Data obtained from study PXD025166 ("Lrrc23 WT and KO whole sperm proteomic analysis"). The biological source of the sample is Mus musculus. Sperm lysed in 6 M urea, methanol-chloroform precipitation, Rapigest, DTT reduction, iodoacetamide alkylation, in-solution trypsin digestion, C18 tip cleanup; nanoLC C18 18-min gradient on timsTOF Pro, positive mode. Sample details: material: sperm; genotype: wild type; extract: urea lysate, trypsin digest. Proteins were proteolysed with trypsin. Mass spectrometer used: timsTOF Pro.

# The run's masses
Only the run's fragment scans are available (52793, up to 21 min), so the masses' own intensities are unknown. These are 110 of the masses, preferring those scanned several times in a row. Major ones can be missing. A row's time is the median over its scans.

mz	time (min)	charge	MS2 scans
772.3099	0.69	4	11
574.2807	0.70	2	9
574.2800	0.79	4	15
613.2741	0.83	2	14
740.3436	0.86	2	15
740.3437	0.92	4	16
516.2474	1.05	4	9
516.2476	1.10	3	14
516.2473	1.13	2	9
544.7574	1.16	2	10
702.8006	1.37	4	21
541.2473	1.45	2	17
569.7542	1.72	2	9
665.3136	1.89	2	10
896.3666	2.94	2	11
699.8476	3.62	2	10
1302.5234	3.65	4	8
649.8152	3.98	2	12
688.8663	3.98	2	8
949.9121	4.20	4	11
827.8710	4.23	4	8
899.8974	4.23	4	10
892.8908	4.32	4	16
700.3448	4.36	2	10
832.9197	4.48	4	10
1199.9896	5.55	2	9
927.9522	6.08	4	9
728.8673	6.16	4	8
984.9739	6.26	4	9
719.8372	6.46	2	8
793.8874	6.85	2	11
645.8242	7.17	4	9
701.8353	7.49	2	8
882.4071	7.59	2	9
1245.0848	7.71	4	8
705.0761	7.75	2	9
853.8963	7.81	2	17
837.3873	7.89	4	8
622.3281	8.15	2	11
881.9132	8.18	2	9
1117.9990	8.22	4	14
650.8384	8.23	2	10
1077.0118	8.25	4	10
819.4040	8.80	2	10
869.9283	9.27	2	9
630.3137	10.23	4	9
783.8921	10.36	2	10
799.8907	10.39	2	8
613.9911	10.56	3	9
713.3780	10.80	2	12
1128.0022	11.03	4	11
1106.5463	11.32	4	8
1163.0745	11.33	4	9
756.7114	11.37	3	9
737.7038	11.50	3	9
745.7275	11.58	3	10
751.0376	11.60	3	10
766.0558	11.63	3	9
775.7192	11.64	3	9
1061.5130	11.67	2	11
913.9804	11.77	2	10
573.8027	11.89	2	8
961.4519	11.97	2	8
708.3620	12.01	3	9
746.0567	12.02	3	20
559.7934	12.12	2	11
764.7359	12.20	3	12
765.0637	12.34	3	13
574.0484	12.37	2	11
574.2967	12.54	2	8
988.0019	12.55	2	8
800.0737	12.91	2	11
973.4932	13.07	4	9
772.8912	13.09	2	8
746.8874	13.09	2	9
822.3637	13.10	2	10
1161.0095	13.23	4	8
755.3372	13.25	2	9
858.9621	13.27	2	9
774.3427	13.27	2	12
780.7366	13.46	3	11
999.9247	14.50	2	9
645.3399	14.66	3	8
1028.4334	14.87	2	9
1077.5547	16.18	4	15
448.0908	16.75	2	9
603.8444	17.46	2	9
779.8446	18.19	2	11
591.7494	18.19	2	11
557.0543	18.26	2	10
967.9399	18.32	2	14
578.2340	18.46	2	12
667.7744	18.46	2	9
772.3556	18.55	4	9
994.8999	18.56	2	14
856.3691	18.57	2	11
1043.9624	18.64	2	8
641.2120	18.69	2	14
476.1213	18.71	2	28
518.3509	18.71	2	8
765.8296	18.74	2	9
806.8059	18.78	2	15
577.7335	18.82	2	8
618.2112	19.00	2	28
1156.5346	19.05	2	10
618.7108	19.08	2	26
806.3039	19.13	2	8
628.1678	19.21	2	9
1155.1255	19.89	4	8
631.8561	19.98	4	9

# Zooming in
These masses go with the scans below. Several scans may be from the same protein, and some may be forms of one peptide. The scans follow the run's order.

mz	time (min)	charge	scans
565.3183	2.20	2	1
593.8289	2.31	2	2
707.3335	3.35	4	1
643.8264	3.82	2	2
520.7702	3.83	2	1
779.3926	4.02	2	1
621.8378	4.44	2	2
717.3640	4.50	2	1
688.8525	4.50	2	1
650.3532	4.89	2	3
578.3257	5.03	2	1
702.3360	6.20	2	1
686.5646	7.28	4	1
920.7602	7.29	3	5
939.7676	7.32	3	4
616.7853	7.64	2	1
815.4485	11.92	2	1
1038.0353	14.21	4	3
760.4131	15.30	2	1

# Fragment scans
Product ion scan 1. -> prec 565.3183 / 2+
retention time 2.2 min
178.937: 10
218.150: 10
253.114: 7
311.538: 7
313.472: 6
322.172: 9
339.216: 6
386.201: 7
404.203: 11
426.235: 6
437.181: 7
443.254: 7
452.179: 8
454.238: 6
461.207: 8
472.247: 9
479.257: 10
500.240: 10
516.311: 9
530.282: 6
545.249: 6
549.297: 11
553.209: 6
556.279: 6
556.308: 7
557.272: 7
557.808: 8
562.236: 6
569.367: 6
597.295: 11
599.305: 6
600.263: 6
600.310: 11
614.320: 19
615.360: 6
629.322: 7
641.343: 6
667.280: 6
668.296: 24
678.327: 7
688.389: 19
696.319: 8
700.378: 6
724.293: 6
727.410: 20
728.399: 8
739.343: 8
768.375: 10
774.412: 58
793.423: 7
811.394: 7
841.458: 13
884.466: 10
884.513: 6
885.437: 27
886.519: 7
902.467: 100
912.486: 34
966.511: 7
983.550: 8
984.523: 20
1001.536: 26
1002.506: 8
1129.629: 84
Ion assignments: y2 +AK (218.150) | y5 +INA (516.311) | y8 +SGN (774.412) | y9 +Q (902.467) | y10 +V (1001.536) | b4 (443.254) | b6 +GN (614.320) | b7 +I (727.410) | b8 +N (841.458) | b9 +A (912.486) | y4-NH3 (386.201) | y9-H2O (884.466) | y9-NH3 (885.437) | y10-NH3 (984.523) | b4-NH3 (426.235) | b6-NH3 (597.295) | b10-NH3 (966.511) | p-H2O²⁺ (556.308) | p (1129.629)
Proposed peptides:
* KVQSGNINAAK [firm]

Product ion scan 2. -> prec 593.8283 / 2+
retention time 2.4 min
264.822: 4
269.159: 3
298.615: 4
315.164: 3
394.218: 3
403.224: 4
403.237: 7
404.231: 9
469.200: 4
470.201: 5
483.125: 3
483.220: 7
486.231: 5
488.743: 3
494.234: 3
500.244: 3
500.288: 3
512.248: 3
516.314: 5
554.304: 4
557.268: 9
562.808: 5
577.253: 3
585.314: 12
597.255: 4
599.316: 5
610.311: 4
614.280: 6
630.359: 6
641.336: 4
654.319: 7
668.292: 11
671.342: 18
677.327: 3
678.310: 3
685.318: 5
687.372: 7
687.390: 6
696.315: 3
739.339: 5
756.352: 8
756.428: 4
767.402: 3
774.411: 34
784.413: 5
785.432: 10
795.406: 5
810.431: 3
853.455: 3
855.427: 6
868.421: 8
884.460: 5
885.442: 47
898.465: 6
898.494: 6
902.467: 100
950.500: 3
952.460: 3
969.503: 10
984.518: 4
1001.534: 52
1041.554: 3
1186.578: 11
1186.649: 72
Relative to scan 1, this peptide measures about 57.02 Da heavier. Recurring here: that scan's y5, y8, y9 and y10. Shifted by that mass: scan 1's b6 to 671.342, b8 to 898.465, b9 to 969.503.
Ion assignments: y4 (403.224) | y5 +I (516.314) | y6 +N (630.359) | y7 +G (687.372) | y8 +S (774.411) | y9 +Q (902.467) | y10 +V (1001.534) | b4 (500.288) | b6 +GN (671.342) | b8 +IN (898.465) | b9 +A (969.503) | y9-H2O (884.460) | y9-NH3 (885.442) | y10-NH3 (984.518) | b6-NH3 (654.319) | b7-NH3 (767.402) | p-NH3²⁺ (585.314) | p (1186.649) | VQS internal (315.164)
Proposed peptides:
* [Carbamidomethyl]-KVQSGNINAAK [fair]
* K[Carbamidomethyl]VQSGNINAAK [speculative]

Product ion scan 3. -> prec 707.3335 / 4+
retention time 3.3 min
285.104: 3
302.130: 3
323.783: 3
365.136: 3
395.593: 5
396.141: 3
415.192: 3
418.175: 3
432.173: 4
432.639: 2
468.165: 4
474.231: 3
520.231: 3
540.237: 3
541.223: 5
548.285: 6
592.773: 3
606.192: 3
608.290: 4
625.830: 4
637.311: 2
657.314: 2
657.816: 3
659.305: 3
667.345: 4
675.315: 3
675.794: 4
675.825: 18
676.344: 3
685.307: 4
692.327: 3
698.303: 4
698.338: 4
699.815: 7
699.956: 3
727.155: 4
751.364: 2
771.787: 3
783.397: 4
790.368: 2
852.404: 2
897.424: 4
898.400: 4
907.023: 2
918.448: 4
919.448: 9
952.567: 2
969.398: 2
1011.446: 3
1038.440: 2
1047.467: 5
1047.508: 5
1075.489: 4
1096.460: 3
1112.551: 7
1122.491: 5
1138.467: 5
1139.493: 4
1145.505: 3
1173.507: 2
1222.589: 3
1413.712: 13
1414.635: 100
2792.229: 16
Ion assignments: none
Proposed peptides: no confident match

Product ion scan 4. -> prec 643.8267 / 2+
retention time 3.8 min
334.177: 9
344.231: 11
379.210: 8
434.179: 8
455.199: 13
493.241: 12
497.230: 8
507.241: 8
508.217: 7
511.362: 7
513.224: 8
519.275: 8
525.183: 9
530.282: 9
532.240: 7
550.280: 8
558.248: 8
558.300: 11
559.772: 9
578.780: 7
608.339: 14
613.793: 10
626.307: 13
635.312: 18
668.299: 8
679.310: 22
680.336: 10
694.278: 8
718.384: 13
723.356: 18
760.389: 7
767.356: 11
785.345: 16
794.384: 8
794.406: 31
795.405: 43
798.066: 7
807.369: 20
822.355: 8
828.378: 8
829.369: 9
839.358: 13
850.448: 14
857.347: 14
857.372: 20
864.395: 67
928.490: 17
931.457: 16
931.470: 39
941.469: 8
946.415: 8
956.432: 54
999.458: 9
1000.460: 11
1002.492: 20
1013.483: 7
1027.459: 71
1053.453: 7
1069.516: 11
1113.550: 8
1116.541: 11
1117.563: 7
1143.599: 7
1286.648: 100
Ion assignments: y5 (608.339) | y6 +D (723.356) | y7 +A (794.406) | y8 +H (931.457) | y9 +A (1002.492) | y10 +N (1116.541) | b7 (679.310) | b8 +Q (807.369) | b9 +G (864.395) | b10 +Y (1027.459) | y9-NH3²⁺ (493.241) | a10 (999.458) | p-NH3²⁺ (635.312) | p (1286.648) | GYI internal (334.177) | a10 13C (1000.460)
Proposed peptides:
* AVNAHADQGYIK [firm]

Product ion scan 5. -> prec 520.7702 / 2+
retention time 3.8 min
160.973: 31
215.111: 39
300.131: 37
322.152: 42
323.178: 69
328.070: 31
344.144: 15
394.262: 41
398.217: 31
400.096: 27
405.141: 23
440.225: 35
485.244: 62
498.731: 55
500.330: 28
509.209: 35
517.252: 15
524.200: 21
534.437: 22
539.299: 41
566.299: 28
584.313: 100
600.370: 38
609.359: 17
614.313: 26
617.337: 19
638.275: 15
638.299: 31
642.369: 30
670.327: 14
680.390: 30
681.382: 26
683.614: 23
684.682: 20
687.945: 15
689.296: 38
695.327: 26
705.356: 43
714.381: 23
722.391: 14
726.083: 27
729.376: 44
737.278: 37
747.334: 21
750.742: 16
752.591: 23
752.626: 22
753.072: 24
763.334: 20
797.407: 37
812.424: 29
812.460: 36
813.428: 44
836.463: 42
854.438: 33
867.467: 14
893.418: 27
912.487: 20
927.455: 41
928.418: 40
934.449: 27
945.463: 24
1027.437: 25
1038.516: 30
Ion assignments: y3 +GH[Carbamidomethyl]K (398.217) | y4 +S (485.244) | y5 +V (584.313) | y7 +DI (812.424) | y8 +D (927.455) | b3 +IDD (344.144) | y5-H2O (566.299)
Proposed peptides:
* IDDIVSGH[Carbamidomethyl]K [fair]

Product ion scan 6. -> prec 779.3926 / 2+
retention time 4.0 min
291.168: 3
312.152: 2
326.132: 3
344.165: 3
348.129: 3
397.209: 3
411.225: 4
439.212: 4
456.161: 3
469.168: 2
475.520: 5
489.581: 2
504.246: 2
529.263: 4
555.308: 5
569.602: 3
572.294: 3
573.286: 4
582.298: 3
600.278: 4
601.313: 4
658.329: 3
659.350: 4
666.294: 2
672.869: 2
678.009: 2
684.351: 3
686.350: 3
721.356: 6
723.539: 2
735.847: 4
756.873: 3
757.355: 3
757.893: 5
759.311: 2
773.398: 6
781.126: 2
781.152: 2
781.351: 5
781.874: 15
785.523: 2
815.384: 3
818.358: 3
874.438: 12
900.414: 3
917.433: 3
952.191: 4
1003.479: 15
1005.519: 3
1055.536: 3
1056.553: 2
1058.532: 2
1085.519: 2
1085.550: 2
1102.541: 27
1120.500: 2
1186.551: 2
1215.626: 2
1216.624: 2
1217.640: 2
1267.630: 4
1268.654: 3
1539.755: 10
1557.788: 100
Ion assignments: none
Proposed peptides: none found

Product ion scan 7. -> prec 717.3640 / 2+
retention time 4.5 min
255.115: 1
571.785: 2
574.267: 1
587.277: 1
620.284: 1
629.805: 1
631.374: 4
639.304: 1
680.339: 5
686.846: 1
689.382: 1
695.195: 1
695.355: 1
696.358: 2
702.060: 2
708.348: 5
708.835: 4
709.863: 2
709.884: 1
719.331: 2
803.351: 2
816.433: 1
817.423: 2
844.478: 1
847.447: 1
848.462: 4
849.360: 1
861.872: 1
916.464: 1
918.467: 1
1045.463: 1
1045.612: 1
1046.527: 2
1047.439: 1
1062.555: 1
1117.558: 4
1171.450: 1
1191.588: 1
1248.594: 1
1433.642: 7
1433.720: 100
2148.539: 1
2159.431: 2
Ion assignments: y5 (631.374) | y7 +TD (847.447) | y9 +SQ (1062.555) | y10 +E (1191.588) | y11 +G (1248.594) | b5 (587.277) | b7 +TD (803.351) | b9 +IE (1045.463) | p-H2O²⁺ (708.348) | p (1433.720)
Proposed peptides:
* [Carbamidomethyl]-KGESQTDIEITR [speculative]
* K[Carbamidomethyl]GESQTDIEITR [speculative]

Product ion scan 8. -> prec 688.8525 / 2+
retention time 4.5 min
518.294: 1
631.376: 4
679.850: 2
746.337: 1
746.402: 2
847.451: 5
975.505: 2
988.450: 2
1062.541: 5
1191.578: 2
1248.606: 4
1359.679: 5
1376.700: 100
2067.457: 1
Ion assignments: y4 (518.294) | y5 +I (631.376) | y6 +D (746.402) | y7 +T (847.451) | y8 +Q (975.505) | y9 +S (1062.541) | y10 +E (1191.578) | y11 +G (1248.606) | b7 (746.337) | b9 +IE (988.450) | p-H2O²⁺ (679.850) | p (1376.700)
Proposed peptides:
* KGESQTDIEITR [firm]

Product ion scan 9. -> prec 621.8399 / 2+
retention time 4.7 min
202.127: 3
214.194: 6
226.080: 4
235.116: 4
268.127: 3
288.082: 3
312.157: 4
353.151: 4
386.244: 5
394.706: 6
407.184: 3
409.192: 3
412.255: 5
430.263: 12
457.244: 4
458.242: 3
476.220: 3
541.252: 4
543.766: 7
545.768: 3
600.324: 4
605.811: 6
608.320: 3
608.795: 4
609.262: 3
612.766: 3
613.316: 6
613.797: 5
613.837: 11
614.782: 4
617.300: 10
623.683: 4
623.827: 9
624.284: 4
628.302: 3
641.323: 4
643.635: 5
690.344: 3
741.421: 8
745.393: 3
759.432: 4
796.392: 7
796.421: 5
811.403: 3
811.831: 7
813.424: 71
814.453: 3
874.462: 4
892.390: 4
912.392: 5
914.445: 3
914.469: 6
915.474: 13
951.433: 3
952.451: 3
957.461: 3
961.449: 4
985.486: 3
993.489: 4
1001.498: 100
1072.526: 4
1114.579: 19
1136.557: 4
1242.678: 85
Ion assignments: y5 (617.300) | y7 +PV (813.424) | y8 +T (914.469) | y9 +S (1001.498) | y10 +I (1114.579) | b4 (430.263) | b7 +PVD (741.421) | y7-NH3 (796.392) | b4-H2O (412.255) | a2 (214.194) | p (1242.678) | PVD internal (312.157)
Proposed peptides:
* KISTPVDVNNR [firm]

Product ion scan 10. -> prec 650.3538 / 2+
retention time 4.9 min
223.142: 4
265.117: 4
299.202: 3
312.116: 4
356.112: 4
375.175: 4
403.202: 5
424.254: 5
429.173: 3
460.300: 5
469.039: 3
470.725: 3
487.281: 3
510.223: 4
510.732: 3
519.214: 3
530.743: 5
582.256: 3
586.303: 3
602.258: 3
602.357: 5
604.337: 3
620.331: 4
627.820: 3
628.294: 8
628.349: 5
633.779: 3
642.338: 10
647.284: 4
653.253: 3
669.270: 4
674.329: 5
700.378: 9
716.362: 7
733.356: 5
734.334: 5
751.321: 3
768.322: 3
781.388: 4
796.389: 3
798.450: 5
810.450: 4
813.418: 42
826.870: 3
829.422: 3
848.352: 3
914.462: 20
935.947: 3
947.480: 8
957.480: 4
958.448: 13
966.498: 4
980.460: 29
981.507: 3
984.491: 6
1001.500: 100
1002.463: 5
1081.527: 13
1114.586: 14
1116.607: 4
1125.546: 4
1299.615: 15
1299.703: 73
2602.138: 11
Relative to scan 9, this peptide measures about 57.03 Da heavier. The peaks in common include scan 9's y7, y8, y9 and y10. Moved by the same mass: scan 9's b4 to 487.281, b7 to 798.450.
Ion assignments: y3 +NNR (403.202) | y6 +VDV (716.362) | y7 +P (813.418) | y8 +T (914.462) | y9 +S (1001.500) | y10 +I (1114.586) | b2 +[Carbamidomethyl]-KI (299.202) | b4 +ST (487.281) | b7 +PVD (798.450) | y7-NH3 (796.389) | y9-NH3 (984.491) | b7-NH3 (781.388)
Proposed peptides:
* [Carbamidomethyl]-KISTPVDVNNR [tentative]
* K[Carbamidomethyl]ISTPVDVNNR [speculative]

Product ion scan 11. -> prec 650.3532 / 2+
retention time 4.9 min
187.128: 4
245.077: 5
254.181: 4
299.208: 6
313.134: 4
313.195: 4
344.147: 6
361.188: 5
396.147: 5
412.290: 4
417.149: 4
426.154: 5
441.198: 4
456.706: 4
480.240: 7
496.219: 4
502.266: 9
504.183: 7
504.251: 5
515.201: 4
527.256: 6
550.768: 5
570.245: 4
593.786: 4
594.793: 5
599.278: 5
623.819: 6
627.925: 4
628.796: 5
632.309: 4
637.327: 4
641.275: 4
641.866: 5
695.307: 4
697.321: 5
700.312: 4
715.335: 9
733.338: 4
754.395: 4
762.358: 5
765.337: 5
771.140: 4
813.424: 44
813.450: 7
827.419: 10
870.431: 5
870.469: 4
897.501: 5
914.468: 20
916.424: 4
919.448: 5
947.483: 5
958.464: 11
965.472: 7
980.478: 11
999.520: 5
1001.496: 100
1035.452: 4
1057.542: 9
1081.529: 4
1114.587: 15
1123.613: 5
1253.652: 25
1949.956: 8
Ion assignments: y4 (502.266) | y7 +PVD (813.424) | y8 +T (914.468) | y9 +S (1001.496) | y10 +I (1114.587) | b2 +K[Carbamidomethyl]I (299.208) | b8 (897.501)
Proposed peptides:
* K[Carbamidomethyl]ISTPVDVNNR [tentative]
* [Carbamidomethyl]-KISTPVDVNNR [tentative]

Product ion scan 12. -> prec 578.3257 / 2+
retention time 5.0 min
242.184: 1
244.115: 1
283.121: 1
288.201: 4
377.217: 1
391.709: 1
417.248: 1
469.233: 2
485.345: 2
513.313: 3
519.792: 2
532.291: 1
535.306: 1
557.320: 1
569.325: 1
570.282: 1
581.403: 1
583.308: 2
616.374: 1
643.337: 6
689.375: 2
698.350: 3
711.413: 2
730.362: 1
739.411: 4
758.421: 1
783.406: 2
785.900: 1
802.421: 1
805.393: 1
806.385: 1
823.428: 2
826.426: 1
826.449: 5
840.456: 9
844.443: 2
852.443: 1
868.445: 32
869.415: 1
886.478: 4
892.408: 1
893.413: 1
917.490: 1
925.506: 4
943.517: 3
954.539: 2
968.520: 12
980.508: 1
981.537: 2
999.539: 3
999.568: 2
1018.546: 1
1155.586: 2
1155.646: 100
Ion assignments: y2 +LR (288.201) | y3 +E (417.248) | y5 +PE (643.337) | y7 +SR (886.478) | b4 (513.313) | b6 +PE (739.411) | b7 +E (868.445) | b8 +L (981.537) | y6-NH3²⁺ (391.709) | y8-NH3 (968.520) | a2 (242.184) | a6 (711.413) | a7 (840.456) | p-H2O²⁺ (569.325) | p (1155.646)
Proposed peptides:
* [Carbamidomethyl]-IVSRPEELR [tentative]

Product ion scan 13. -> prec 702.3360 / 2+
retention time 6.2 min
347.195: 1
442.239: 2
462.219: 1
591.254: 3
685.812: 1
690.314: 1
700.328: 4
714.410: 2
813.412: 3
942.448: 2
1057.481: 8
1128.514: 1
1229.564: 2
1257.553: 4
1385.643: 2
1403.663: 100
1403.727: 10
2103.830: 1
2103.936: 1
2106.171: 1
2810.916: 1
Ion assignments: y3 +AEK (347.195) | y4 +D (462.219) | y5 +E (591.254) | b3 +[Carbamidomethyl]-RLD (442.239) | b5 +EE (700.328) | b6 +L (813.412) | b7 +E (942.448) | b8 +D (1057.481) | b9 +A (1128.514) | b10 +E (1257.553) | a10 (1229.564) | p (1403.663)
Proposed peptides:
* [Carbamidomethyl]-RLDEELEDAEK [tentative]
* RLD[Carbamidomethyl]EELEDAEK [speculative]

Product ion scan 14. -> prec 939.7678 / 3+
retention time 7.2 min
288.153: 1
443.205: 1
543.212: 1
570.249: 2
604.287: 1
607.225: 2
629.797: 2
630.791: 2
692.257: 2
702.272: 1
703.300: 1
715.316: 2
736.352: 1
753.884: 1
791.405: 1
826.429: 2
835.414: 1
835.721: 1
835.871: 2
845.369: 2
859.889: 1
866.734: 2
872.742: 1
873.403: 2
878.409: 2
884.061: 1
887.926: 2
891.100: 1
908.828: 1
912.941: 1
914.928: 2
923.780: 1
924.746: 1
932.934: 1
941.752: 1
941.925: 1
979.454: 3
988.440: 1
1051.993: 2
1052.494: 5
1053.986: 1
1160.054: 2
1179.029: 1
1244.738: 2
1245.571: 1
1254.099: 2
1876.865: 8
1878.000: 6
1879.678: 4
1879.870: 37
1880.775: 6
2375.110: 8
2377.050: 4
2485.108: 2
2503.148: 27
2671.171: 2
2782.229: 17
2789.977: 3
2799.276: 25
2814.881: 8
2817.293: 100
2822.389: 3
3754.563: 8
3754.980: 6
Ion assignments: y10²⁺ (629.797) | y17²⁺ (1051.993) | y20 +GNT (2375.110) | y21 +Q (2503.148) | b3 +WQQ (443.205) | b6 +GNT (715.316) | b15²⁺ (873.403) | b22 (2671.171) | y20-H2O²⁺ (1179.029) | y21-H2O (2485.108) | b7-NH3 (845.369) | b14-H2O²⁺ (835.871) | p (2817.293)
Proposed peptides:
* WQQGNTFTC[Carbamidomethyl]SVLHEGLHNHH[Carbamidomethyl]TEK [speculative]
* WQQGNTFTC[Carbamidomethyl]SVLHEGLHNH[Carbamidomethyl]HTEK [speculative]
* WQQGNTFTC[Carbamidomethyl]SVLHEGLH[Carbamidomethyl]NHHTEK [speculative]

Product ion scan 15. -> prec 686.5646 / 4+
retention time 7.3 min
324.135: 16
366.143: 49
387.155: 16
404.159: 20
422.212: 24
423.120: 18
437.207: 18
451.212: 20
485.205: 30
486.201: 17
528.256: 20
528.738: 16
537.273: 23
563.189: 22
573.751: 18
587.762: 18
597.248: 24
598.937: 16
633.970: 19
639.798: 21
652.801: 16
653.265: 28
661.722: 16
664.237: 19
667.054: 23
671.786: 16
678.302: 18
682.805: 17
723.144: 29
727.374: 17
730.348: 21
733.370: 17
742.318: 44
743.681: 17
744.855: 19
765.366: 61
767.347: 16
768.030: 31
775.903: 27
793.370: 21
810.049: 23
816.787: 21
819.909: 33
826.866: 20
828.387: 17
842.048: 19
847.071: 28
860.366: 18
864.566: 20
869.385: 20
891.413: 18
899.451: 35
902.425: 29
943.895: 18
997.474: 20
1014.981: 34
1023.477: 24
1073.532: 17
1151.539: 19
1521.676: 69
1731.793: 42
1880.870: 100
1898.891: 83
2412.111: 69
Ion assignments: y6 (765.366) | y7 +H (902.425) | y13²⁺ (775.903) | y16 +TC[Carbamidomethyl]S (1898.891) | y17²⁺ +F (1023.477) | b5 (597.248) | y9-NH3²⁺ (528.256) | y16-H2O (1880.870) | y17-NH3²⁺ (1014.981) | y21-NH3 (2412.111)
Proposed peptides:
* WQQGN[Ammonia-loss]TFTC[Carbamidomethyl]SVLHEGLHNHHTEK [speculative]
* WQQ[Ammonia-loss]GNTFTC[Carbamidomethyl]SVLHEGLHNHHTEK [speculative]
* WQ[Ammonia-loss]QGNTFTC[Carbamidomethyl]SVLHEGLHNHHTEK [speculative]

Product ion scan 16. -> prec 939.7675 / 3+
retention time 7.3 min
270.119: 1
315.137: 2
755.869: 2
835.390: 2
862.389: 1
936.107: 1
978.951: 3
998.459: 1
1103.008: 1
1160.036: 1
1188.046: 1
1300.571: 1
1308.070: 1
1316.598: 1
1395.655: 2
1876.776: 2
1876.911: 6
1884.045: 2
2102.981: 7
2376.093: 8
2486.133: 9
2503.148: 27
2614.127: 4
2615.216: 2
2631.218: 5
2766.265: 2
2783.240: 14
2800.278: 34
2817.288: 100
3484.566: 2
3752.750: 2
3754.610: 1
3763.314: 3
Ion assignments: y11 (1395.655) | y17 (2102.981) | y20²⁺ +GNT (1188.046) | y21 +Q (2503.148) | y22 +Q (2631.218) | b7 (862.389) | b17²⁺ (998.459) | y21-NH3 (2486.133) | p (2817.288)
Proposed peptides:
* WQQGNTFTC[Carbamidomethyl]SVLHEGLHNHH[Carbamidomethyl]TEK [speculative]
* WQQGNTFTC[Carbamidomethyl]SVLHEGLHNH[Carbamidomethyl]HTEK [speculative]
* WQQGNTFTC[Carbamidomethyl]SVLHEGLHNHHTE[Carbamidomethyl]K [speculative]

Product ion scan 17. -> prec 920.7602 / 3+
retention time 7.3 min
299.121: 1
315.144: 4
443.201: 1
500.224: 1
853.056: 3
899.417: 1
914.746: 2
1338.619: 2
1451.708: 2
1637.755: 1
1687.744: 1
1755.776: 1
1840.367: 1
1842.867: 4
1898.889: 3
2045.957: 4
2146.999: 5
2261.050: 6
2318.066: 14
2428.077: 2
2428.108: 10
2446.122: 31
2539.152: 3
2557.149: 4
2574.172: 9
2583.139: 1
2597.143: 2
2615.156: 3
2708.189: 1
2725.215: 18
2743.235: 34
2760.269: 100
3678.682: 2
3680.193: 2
Ion assignments: y11 (1338.619) | y12 +L (1451.708) | y15²⁺ +C[Carbamidomethyl]SV (899.417) | y16 +T (1898.889) | y17 +F (2045.957) | y18 +T (2146.999) | y19 +N (2261.050) | y20 +G (2318.066) | y21 +Q (2446.122) | y22 +Q (2574.172) | b2 +WQ (315.144) | b3 +Q (443.201) | b4 +G (500.224) | y21-H2O (2428.108) | y22-NH3 (2557.149) | b22-NH3 (2597.143) | p-H2O³⁺ (914.746) | p (2760.269)
Proposed peptides:
* WQQGNTFTC[Carbamidomethyl]SVLHEGLHNHHTEK [good]

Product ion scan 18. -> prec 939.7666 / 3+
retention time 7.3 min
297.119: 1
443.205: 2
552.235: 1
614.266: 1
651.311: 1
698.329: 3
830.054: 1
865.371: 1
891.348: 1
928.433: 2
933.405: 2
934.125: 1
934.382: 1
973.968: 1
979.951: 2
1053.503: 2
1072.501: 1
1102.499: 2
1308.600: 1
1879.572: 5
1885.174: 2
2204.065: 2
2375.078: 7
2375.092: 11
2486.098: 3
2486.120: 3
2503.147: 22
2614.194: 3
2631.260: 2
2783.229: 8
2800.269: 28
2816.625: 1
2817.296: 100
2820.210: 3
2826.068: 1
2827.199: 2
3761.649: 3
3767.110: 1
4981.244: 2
Ion assignments: y5 (651.311) | y11²⁺ (698.329) | y18 (2204.065) | y18²⁺ (1102.499) | y20 +GN (2375.092) | y21 +Q (2503.147) | b3 +WQQ (443.205) | b5 +GN (614.266) | y21-NH3 (2486.120) | y22-NH3 (2614.194) | p (2817.296)
Proposed peptides:
* WQQGNTFTC[Carbamidomethyl]SVLHEGLH[Carbamidomethyl]NHHTEK [speculative]
* WQQGNTFTC[Carbamidomethyl]SVLH[Carbamidomethyl]EGLHNHHTEK [speculative]
* WQQGNTFTC[Carbamidomethyl]SVLHE[Carbamidomethyl]GLHNHHTEK [speculative]

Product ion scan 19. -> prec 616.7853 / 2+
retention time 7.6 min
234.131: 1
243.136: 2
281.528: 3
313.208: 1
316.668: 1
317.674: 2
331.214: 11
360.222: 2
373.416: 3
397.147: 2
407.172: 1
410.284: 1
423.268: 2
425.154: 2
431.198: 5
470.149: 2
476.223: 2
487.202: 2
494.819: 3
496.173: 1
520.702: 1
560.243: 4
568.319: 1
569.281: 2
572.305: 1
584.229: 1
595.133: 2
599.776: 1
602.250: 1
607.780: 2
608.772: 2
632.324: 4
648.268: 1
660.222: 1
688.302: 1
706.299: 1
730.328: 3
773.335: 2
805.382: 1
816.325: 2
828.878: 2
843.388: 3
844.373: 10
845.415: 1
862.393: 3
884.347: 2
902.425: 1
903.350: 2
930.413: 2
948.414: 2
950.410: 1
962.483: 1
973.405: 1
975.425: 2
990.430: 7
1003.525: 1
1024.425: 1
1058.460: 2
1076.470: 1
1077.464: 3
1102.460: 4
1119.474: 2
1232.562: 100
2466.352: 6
Ion assignments: y2 +RR (331.214) | y4 +WD (632.324) | y7²⁺ +GGD (431.198) | y8 +E (990.430) | y9 +E (1119.474) | y9²⁺ (560.243) | b2 +IE (243.136) | b9 (1058.460) | y2-H2O (313.208) | y5-NH3 (730.328) | y7-H2O (843.388) | y7-NH3 (844.373) | y8-NH3 (973.405) | y8-NH3²⁺ (487.202) | y9-NH3 (1102.460) | b8-H2O (884.347) | p-H2O²⁺ (607.780) | p (1232.562)
Proposed peptides:
* IEEGGDWDRR [firm]

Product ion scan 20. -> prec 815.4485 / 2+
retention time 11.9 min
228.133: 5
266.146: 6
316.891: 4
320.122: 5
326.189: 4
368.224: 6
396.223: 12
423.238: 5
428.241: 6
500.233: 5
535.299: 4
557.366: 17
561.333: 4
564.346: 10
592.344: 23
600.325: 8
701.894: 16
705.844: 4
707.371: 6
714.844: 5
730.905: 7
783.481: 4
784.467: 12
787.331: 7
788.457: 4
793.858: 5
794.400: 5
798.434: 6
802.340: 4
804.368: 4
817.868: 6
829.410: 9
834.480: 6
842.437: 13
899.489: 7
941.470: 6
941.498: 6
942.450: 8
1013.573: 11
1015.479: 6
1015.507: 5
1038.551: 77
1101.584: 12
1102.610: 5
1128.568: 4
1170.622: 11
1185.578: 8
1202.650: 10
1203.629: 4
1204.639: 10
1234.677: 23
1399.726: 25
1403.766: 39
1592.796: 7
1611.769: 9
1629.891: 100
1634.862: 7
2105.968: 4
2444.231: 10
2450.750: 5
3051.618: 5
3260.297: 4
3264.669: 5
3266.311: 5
Ion assignments: y8 (842.437) | y9 +V (941.498) | y10 +P (1038.551) | y12 +PV (1234.677) | y14²⁺ +PA (701.894) | b2 +[Carbamidomethyl]-LG (228.133) | b4 +PA (396.223) | b6 +PV (592.344) | b8 +PV (788.457) | a6 (564.346) | p (1629.891)
Proposed peptides:
* [Carbamidomethyl]-LGPAPVPVGPLSPESR [speculative]

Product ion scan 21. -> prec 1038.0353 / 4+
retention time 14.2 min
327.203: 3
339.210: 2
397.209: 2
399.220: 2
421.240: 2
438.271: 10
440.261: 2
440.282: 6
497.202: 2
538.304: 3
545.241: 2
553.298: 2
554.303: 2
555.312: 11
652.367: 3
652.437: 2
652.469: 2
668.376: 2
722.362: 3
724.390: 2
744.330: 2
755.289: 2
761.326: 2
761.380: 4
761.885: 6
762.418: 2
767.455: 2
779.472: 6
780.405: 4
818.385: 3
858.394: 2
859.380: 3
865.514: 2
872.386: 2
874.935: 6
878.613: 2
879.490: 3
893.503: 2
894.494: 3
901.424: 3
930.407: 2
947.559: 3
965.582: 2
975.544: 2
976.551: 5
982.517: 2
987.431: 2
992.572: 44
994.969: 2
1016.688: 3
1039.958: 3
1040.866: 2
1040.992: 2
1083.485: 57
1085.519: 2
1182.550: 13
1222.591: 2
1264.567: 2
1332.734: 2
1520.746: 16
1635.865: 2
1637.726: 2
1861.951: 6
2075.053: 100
Ion assignments: none
Proposed peptides: none found

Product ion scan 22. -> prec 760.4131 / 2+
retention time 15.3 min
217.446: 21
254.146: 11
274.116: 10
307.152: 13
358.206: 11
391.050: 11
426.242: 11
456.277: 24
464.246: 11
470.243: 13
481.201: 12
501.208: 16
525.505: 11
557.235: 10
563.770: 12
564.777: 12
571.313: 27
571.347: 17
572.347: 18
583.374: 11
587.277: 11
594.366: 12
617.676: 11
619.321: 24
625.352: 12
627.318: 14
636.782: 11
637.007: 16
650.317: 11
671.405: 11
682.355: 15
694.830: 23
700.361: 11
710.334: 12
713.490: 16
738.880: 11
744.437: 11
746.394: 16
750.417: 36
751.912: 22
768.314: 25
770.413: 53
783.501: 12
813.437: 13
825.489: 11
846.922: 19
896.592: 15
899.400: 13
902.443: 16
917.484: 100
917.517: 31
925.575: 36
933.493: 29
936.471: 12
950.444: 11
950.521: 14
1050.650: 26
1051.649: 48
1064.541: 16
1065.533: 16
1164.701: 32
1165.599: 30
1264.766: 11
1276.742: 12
Ion assignments: y5 (571.313) | y7 +AQ (770.413) | y8 +F (917.484) | y9 +F (1064.541) | y10 +T (1165.599) | b5 (456.277) | b7 +FF (750.417) | y6-NH3 (682.355) | p-NH3²⁺ (751.912)
Proposed peptides:
* IGALTFFAQPDALR [good]

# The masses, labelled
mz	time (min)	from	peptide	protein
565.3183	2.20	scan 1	KVQSGNINAAK	Cct3
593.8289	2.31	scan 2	[Carbamidomethyl]-KVQSGNINAAK (site uncertain)	Cct3
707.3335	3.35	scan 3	not assigned	-
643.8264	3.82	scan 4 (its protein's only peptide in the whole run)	AVNAHADQGYIK	Nipsnap3a (rests on one peptide)
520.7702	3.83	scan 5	IDDIVSGH[Carbamidomethyl]K (uncertain)	Cct3, if the peptide is right
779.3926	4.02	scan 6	not assigned	-
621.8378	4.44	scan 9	KISTPVDVNNR	Cct3
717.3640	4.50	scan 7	[Carbamidomethyl]-KGESQTDIEITR (only a guess)	Cct3, if the peptide is right
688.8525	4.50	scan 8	KGESQTDIEITR	Cct3
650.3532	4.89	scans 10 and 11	[Carbamidomethyl]-KISTPVDVNNR (uncertain)	Cct3, if the peptide is right
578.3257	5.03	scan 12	[Carbamidomethyl]-IVSRPEELR (uncertain)	Cct3, if the peptide is right
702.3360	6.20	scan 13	[Carbamidomethyl]-RLDEELEDAEK (only a guess)	Psmd6, if the peptide is right
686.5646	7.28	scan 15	WQQGN[Ammonia-loss]TFTC[Carbamidomethyl]SVLHEGLHNHHTEK (only a guess)	-
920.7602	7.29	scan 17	WQQGNTFTC[Carbamidomethyl]SVLHEGLHNHHTEK	-
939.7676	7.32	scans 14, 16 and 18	WQQGNTFTC[Carbamidomethyl]SVLHEGLH[Carbamidomethyl]NHHTEK (only a guess)	-
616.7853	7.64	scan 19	IEEGGDWDRR	Psmd6
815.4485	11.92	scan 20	[Carbamidomethyl]-LGPAPVPVGPLSPESR (only a guess)	Adpgk, if the peptide is right
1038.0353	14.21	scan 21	not assigned	-
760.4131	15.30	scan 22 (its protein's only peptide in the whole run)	IGALTFFAQPDALR	Acsbg2 (rests on one peptide)

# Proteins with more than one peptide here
- Scans 1, 2, 8, 9 and 11: 3 peptides of T-complex protein 1 subunit gamma (Cct3, P80318). These scans cover residues 21-31, 139-149 and 249-260 of its 545 residues. Scans 5, 7, 10 and 12 may belong here too.